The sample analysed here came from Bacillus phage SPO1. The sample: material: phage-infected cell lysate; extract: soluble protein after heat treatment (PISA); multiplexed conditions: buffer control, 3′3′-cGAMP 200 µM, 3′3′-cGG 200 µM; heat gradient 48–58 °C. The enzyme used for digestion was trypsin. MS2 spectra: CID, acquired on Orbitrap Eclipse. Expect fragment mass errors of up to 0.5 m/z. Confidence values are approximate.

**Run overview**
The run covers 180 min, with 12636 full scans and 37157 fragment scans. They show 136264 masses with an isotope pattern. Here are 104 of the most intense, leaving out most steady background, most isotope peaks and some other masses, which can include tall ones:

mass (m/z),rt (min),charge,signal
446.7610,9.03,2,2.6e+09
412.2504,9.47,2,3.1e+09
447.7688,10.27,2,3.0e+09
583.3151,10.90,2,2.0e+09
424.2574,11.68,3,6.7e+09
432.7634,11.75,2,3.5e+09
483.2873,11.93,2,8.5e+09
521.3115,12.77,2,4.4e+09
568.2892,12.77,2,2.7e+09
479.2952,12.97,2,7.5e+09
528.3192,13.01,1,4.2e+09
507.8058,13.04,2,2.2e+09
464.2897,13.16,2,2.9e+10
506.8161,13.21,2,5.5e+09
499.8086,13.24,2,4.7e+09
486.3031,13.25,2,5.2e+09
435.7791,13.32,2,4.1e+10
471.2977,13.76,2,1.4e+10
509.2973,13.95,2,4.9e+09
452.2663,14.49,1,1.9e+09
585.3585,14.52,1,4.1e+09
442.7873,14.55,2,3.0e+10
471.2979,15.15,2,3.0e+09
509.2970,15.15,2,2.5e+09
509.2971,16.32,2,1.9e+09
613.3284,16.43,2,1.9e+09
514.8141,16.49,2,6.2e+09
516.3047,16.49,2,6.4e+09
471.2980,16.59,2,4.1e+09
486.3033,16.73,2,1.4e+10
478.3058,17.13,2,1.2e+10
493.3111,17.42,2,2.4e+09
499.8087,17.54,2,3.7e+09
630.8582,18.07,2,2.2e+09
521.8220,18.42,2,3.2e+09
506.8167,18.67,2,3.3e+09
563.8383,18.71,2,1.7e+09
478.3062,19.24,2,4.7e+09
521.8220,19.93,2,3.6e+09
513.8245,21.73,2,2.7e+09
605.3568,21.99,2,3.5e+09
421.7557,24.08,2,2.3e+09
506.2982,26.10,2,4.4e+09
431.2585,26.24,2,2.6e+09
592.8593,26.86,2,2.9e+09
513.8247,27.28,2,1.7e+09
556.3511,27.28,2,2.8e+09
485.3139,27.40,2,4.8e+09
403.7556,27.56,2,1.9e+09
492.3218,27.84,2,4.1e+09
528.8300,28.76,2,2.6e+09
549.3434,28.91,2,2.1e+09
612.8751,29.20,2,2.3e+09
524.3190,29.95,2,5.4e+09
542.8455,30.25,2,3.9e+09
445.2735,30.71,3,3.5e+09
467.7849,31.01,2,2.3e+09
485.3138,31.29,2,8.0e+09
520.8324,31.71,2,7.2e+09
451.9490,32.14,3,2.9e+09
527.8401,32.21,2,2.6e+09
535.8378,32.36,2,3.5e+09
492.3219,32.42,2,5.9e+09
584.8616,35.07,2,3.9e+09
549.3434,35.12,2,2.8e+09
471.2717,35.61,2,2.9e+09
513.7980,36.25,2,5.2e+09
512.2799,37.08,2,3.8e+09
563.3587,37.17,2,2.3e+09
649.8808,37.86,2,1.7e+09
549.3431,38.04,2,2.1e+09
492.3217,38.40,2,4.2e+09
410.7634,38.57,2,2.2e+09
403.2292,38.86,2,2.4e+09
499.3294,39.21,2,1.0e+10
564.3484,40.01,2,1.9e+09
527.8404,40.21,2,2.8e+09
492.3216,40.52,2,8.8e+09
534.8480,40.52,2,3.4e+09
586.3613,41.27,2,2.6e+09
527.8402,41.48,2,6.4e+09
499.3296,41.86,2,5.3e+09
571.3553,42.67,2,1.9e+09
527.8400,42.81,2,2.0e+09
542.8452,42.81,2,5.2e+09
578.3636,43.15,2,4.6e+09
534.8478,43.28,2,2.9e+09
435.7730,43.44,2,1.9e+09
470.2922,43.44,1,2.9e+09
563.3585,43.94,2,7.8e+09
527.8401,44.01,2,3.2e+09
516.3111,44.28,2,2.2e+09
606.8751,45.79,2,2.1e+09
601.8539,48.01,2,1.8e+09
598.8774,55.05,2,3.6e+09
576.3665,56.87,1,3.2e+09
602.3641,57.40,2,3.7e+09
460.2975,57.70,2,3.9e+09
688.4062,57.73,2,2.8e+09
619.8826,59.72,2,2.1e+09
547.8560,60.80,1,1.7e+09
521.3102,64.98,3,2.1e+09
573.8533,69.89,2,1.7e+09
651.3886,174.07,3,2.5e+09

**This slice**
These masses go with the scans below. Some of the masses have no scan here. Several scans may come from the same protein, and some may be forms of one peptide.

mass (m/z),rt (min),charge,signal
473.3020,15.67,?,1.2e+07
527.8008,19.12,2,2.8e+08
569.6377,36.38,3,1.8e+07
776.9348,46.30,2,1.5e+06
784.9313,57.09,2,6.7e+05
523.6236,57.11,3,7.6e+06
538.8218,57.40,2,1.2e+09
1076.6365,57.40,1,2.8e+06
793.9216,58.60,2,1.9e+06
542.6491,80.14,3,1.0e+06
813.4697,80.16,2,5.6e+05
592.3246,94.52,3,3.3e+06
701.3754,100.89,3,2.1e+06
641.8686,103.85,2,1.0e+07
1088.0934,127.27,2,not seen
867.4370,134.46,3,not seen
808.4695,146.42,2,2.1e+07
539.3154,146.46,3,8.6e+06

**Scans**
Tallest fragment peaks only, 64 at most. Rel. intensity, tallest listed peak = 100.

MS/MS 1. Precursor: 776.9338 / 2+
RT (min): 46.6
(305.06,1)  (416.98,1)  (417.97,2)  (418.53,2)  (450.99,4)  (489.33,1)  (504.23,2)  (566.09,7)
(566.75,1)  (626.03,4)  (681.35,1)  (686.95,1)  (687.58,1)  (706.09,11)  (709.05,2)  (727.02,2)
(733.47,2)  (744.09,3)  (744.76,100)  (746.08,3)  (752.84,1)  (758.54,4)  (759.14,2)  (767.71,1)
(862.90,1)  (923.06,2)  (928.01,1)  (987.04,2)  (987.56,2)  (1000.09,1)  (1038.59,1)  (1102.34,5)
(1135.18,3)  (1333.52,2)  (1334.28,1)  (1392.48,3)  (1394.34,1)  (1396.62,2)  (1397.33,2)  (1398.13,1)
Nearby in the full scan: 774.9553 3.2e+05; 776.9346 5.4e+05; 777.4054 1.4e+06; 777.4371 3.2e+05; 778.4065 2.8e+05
Top hit: (tmtpro)-LAHM(ox)VDDK(tmtpro) - fairly confident
Assignments: 417.97 = b1, 450.99 = y1, 566.09 = y2, 626.03 = b3, 1102.34 = b7, 1135.18 = y7

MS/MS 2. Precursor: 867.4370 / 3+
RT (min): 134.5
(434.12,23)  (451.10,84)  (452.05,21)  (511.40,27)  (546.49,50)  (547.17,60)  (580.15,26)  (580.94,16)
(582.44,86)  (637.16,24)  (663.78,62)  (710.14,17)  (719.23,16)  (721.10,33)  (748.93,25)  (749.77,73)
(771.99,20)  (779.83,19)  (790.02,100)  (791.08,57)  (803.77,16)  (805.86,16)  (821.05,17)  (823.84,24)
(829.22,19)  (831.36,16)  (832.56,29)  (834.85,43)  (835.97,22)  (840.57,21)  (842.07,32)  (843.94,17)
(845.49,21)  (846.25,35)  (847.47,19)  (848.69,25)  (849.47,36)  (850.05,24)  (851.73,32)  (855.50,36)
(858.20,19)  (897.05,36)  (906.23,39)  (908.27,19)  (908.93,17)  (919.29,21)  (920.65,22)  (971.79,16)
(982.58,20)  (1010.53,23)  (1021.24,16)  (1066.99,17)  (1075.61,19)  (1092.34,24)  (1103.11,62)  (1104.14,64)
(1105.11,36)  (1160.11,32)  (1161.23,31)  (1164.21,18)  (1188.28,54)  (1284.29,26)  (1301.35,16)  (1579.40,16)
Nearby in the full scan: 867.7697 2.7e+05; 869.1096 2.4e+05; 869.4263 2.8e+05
Top hit: (tmtpro)-IAQYGAIAAYNGPSEPLEEM(ox)R - confident
Assignments: 451.10 = y3, 452.05 = y3 iso1, 663.78 = b10²⁺, 710.14 = y12-H2O²⁺, 719.23 = y12²⁺, 721.10 = b11²⁺, 749.77 = b12²⁺, 771.99 = y6-H2O, 790.02 = y6 or y14²⁺, 906.23 = b15²⁺, 908.27 = b6, 919.29 = y7, 1021.24 = b7, 1075.61 = b18²⁺, 1092.34 = b8, 1103.11 = y9, 1160.11 = y10, 1579.40 = y14

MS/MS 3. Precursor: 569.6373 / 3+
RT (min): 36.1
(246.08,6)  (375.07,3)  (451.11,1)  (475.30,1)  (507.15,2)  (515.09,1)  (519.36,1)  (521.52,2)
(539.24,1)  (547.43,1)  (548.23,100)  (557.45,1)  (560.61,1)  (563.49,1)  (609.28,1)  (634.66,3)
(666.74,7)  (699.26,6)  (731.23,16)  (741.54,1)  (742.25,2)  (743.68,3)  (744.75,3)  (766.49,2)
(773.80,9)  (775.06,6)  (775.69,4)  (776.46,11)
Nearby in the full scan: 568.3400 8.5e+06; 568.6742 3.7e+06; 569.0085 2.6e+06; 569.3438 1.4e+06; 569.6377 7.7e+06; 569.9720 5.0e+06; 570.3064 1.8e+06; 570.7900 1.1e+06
Top hit: (tmtpro)-K(tmtpro)M(ox)EGFDEAR - fairly confident
Assignments: 246.08 = y2, 375.07 = y3, 666.74 = b6²⁺, 731.23 = b7²⁺

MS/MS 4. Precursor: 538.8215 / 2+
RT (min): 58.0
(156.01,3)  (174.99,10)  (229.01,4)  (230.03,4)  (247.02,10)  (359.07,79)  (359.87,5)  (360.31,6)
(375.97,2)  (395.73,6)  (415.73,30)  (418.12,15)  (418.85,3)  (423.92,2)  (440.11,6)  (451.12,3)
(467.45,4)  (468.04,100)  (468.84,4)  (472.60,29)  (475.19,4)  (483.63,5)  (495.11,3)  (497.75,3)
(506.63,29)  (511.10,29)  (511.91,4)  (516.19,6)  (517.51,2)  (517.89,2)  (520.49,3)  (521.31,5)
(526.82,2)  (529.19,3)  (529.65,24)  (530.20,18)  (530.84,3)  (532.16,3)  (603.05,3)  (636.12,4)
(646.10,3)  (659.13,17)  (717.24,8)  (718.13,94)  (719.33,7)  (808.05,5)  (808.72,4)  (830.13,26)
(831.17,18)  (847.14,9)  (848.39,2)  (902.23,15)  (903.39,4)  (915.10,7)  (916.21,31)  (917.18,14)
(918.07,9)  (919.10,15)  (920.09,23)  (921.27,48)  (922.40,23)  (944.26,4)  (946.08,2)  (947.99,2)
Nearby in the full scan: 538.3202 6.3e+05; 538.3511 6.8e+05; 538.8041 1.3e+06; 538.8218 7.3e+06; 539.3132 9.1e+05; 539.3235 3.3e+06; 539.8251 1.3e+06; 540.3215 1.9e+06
Top hit: (tmtpro)-LGGADIAR - confident
Assignments: 174.99 = y1, 359.07 = y3, 359.87 = y3 iso1, 418.12 = b1, 475.19 = b2, 529.65 = precursor-H2O²⁺, 532.16 = b3, 603.05 = b4, 659.13 = y7, 718.13 = b5, 902.23 = b7, 903.39 = b7 iso1

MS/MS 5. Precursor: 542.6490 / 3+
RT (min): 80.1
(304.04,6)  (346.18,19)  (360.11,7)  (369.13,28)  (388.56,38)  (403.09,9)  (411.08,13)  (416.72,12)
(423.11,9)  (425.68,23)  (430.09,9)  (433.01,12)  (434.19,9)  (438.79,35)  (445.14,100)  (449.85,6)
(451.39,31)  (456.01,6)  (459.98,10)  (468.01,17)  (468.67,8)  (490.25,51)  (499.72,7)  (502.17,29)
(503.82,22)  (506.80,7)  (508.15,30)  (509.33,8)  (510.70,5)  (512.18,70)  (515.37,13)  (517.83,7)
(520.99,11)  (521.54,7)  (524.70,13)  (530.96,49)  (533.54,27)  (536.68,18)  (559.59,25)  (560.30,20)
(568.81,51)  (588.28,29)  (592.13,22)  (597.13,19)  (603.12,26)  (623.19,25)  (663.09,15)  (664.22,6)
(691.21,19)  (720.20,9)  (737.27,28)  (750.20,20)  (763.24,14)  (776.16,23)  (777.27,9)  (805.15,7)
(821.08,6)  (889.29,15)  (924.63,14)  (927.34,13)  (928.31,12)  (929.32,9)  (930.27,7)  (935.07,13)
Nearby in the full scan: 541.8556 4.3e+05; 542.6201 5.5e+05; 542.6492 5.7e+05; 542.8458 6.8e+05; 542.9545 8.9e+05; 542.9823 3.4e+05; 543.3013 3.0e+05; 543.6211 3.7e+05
Top hit: (tmtpro)-ETQILNDGK(tmtpro) - confident
Assignments: 360.11 = y4-H2O²⁺, 369.13 = y4²⁺, 388.56 = b4²⁺, 425.68 = y5²⁺, 445.14 = b5²⁺, 490.25 = y2-H2O, 502.17 = b6²⁺, 508.15 = y2, 509.33 = y2 iso1, 536.68 = precursor-H2O³⁺, 559.59 = b7²⁺, 623.19 = y3, 737.27 = y4, 889.29 = b5

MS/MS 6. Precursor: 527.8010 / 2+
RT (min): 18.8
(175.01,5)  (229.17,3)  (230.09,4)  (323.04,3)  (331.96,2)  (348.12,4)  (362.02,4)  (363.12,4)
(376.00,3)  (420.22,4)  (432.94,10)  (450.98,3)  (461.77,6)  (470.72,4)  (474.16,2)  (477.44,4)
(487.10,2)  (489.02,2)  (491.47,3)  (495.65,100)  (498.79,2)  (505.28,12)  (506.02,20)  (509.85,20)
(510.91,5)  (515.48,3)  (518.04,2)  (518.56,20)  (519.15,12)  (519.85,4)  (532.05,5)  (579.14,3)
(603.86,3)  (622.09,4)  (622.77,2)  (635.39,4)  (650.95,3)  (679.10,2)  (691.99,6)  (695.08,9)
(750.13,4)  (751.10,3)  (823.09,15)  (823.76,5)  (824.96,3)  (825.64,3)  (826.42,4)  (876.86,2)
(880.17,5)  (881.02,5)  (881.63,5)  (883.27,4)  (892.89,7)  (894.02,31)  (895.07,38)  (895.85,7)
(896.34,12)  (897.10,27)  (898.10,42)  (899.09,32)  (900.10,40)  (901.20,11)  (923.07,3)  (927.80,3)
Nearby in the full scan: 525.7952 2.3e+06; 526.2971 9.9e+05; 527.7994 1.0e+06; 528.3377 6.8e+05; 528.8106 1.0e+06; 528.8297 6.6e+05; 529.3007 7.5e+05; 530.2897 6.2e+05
Top hit: (tmtpro)-GAVYQGR - fairly confident
Assignments: 175.01 = y1, 362.02 = b1, 432.94 = b2, 506.02 = y4-NH3, 518.56 = precursor-H2O²⁺, 532.05 = b3, 622.09 = y5, 695.08 = b4, 823.09 = b5, 880.17 = b6

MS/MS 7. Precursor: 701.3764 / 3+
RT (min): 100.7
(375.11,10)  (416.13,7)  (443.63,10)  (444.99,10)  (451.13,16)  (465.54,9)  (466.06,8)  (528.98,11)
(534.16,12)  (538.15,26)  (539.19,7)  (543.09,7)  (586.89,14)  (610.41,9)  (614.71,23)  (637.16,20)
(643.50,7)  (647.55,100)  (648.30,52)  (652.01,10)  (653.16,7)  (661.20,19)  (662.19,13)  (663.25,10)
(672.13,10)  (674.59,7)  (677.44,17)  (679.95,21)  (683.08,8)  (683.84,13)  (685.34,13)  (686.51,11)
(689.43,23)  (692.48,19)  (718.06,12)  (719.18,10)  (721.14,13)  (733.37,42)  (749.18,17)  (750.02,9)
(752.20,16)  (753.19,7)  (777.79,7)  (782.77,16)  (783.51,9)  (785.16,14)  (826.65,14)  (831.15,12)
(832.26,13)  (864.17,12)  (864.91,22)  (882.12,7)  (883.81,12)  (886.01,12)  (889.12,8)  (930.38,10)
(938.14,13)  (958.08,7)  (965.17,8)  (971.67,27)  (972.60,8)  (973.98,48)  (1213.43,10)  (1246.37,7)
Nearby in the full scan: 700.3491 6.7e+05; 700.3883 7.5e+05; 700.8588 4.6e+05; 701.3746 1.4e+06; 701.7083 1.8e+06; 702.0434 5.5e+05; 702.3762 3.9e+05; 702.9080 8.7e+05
Top hit: (tmtpro)-NDYQLFQHDVSK(tmtpro) - confident
Assignments: 451.13 = y1, 534.16 = b2 or b6-H2O²⁺, 538.15 = y2, 539.19 = y2 iso1, 543.09 = b6²⁺, 637.16 = y3, 733.37 = b9²⁺, 752.20 = y4, 753.19 = y4 iso1, 782.77 = b10²⁺, 1213.43 = b7

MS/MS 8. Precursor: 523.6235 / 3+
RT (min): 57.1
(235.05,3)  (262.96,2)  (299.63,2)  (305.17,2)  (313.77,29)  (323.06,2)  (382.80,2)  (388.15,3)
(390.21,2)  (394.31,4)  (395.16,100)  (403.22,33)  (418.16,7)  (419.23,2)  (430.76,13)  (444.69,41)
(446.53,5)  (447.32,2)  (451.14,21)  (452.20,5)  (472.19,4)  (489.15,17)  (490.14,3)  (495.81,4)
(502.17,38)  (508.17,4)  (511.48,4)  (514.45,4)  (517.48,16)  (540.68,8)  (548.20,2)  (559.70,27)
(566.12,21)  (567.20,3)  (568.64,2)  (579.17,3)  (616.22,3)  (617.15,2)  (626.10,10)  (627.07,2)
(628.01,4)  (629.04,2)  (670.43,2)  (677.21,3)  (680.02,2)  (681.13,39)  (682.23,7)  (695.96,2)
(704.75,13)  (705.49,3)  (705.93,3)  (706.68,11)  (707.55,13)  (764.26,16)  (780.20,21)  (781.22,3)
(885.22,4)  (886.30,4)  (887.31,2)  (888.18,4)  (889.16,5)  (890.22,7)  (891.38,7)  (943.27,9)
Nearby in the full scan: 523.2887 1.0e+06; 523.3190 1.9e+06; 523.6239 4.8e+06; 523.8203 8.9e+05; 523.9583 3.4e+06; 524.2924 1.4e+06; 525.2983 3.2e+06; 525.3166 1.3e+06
Compared with scan 1, the neutral mass is about 16.00 Da heavier. The peaks in common include that scan's b1, b3, y1 and y2.
Top hit: (tmtpro)-LAHM(diox)VDDK(tmtpro) - fairly confident
Assignments: 313.77 = b3²⁺, 395.16 = b4²⁺, 418.16 = b1, 419.23 = b1 iso1, 444.69 = b5²⁺, 451.14 = y1, 452.20 = y1 iso1, 489.15 = b2, 490.14 = b2 iso1, 502.17 = b6²⁺, 517.48 = precursor-H2O³⁺, 540.68 = y6²⁺, 559.70 = b7²⁺, 566.12 = y2, 567.20 = y2 iso1, 626.10 = b3, 627.07 = b3 iso1, 681.13 = y3, 682.23 = y3 iso1, 780.20 = y4, 781.22 = y4 iso1, 943.27 = y5

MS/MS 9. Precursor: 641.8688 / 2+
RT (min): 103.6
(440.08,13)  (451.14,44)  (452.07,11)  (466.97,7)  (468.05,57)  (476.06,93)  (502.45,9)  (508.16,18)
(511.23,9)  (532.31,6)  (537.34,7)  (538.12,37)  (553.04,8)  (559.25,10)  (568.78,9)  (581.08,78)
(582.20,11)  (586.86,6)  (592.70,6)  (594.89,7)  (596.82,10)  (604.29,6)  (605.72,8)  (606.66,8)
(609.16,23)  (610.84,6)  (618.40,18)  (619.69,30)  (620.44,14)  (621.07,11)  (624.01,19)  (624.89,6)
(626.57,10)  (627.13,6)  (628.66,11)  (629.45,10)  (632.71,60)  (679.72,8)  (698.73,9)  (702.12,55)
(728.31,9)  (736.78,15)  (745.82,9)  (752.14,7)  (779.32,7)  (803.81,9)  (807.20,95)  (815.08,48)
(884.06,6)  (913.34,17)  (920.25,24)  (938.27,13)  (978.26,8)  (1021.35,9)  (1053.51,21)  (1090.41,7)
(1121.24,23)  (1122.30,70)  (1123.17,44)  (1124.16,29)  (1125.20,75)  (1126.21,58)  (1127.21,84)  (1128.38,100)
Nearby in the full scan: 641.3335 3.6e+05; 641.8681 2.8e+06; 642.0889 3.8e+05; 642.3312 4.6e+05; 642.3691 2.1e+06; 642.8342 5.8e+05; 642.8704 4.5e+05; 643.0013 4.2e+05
Top hit: (tmtpro)-YIPELTSR - confident
Assignments: 440.08 = a1, 468.05 = b1, 476.06 = y4, 553.04 = a2, 581.08 = b2, 582.20 = b2 iso1, 632.71 = precursor-H2O²⁺, 702.12 = y6, 779.32 = a4, 807.20 = b4, 815.08 = y7, 920.25 = b5, 1021.35 = b6, 1090.41 = b7-H2O

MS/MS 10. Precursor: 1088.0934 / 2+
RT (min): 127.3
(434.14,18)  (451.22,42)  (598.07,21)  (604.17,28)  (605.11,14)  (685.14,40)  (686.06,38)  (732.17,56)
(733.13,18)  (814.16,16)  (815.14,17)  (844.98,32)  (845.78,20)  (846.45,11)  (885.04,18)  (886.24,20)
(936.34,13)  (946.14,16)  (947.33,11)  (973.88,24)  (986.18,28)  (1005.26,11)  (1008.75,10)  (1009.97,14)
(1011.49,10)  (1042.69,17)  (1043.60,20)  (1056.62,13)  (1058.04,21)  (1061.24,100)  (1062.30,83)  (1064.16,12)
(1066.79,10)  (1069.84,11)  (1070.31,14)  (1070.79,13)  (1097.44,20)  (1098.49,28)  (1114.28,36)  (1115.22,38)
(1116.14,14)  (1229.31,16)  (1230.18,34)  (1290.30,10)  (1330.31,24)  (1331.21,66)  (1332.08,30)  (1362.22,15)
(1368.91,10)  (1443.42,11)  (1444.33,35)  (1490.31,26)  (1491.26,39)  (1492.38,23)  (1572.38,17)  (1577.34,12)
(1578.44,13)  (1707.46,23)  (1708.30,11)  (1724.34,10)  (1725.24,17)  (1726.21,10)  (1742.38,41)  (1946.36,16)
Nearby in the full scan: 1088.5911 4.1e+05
Top hit: (tmtpro)-EGLQITDQTAESFK(tmtpro) - confident
Assignments: 434.14 = b1 or y1-NH3, 451.22 = y1, 598.07 = y2, 604.17 = b3, 605.11 = b3 iso1, 685.14 = y3, 732.17 = b4, 733.13 = b4 iso1, 814.16 = y4, 885.04 = y5, 946.14 = b6, 947.33 = b6 iso1, 986.18 = y6, 1061.24 = b7, 1062.30 = b7 iso1, 1114.28 = y7, 1229.31 = y8, 1290.30 = b9, 1330.31 = y9, 1443.42 = y10, 1490.31 = b11, 1577.34 = b12, 1578.44 = b12 iso1, 1707.46 = b13-NH3, 1708.30 = b13-NH3 iso1

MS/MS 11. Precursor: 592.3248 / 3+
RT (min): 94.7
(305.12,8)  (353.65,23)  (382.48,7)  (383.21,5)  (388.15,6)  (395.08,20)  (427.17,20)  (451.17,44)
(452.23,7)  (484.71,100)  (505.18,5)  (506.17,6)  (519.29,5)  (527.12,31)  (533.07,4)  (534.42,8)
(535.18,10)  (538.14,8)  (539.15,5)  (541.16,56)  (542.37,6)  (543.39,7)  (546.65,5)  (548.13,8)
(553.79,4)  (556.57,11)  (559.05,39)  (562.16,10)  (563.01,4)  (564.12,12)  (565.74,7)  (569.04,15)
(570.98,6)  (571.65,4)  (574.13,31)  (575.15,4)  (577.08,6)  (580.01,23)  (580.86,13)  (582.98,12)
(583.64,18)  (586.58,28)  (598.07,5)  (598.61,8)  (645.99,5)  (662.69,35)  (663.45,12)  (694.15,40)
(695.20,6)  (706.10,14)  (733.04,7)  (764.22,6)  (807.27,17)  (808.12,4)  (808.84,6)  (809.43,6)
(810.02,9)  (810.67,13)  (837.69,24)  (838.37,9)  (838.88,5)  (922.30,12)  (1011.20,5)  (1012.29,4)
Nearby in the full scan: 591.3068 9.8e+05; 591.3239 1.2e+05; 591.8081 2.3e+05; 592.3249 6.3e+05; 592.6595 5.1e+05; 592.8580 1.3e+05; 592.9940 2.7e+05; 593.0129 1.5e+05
Top hit: (tmtpro)-TYHFDINEK(tmtpro) - confident
Assignments: 353.65 = b3²⁺, 395.08 = y4-H2O²⁺, 427.17 = b4²⁺, 451.17 = y1, 452.23 = y1 iso1, 484.71 = b5²⁺, 535.18 = y6²⁺, 541.16 = b6²⁺ or a2, 562.16 = y2-H2O, 563.01 = y2-H2O iso1, 569.04 = b2, 580.01 = y2, 598.07 = b7²⁺, 662.69 = b8²⁺, 694.15 = y3, 695.20 = y3 iso1, 706.10 = b3, 807.27 = y4, 808.12 = y4 iso1, 922.30 = y5

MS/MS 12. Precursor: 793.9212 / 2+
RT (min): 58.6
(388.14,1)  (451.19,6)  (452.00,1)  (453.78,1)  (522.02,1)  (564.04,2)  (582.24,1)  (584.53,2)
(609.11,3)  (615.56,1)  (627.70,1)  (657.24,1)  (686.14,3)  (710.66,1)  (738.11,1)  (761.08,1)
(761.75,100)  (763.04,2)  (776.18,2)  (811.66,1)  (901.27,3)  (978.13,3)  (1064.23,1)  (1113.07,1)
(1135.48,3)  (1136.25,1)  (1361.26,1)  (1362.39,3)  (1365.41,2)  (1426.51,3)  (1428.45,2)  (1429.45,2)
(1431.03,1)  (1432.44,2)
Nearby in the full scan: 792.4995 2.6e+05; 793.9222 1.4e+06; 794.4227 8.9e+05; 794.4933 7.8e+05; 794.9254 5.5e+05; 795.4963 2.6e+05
Top hit: (tmtpro)-M(ox)AYYESAK(tmtpro) - fairly confident
Assignments: 609.11 = y3, 686.14 = b3, 901.27 = y5, 978.13 = b5, 1135.48 = y7

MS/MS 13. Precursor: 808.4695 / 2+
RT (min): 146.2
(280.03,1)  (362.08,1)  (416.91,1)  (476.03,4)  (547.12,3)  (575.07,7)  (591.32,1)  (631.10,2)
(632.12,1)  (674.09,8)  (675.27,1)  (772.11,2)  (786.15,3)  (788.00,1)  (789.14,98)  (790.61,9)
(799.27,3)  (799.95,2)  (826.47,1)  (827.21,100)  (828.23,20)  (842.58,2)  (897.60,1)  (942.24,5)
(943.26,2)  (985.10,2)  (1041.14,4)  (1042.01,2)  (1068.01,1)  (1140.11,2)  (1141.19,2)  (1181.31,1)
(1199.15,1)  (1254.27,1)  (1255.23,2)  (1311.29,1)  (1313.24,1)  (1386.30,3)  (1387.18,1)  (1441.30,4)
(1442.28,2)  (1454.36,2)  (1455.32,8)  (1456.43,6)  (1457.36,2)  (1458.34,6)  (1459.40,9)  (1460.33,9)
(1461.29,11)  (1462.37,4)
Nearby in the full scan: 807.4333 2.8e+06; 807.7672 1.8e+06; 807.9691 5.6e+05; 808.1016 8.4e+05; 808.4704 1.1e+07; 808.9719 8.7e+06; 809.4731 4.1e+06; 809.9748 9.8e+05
Top hit: (tmtpro)-GNVVDPVTLIER - confident
Assignments: 476.03 = b2, 547.12 = a3, 575.07 = b3, 631.10 = y5, 674.09 = b4, 675.27 = b4 iso1, 772.11 = b5-NH3, 789.14 = b5, 799.27 = precursor-H2O²⁺, 827.21 = y7, 828.23 = y7 iso1, 942.24 = y8, 943.26 = y8 iso1

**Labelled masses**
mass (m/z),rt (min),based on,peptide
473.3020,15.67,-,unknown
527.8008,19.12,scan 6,(tmtpro)-GAVYQGR
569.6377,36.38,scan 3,(tmtpro)-K(tmtpro)M(ox)EGFDEAR
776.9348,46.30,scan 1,(tmtpro)-LAHM(ox)VDDK(tmtpro)
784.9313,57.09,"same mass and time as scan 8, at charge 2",(tmtpro)-LAHM(diox)VDDK(tmtpro)
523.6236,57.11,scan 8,(tmtpro)-LAHM(diox)VDDK(tmtpro)
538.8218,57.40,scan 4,(tmtpro)-LGGADIAR
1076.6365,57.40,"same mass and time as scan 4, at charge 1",(tmtpro)-LGGADIAR
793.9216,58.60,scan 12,(tmtpro)-M(ox)AYYESAK(tmtpro)
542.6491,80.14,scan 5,(tmtpro)-ETQILNDGK(tmtpro)
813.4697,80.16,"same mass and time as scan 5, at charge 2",(tmtpro)-ETQILNDGK(tmtpro)
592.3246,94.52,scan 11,(tmtpro)-TYHFDINEK(tmtpro)
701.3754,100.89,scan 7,(tmtpro)-NDYQLFQHDVSK(tmtpro)
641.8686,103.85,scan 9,(tmtpro)-YIPELTSR
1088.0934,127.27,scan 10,(tmtpro)-EGLQITDQTAESFK(tmtpro)
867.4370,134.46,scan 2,(tmtpro)-IAQYGAIAAYNGPSEPLEEM(ox)R
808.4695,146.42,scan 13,(tmtpro)-GNVVDPVTLIER
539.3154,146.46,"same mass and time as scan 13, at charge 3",(tmtpro)-GNVVDPVTLIER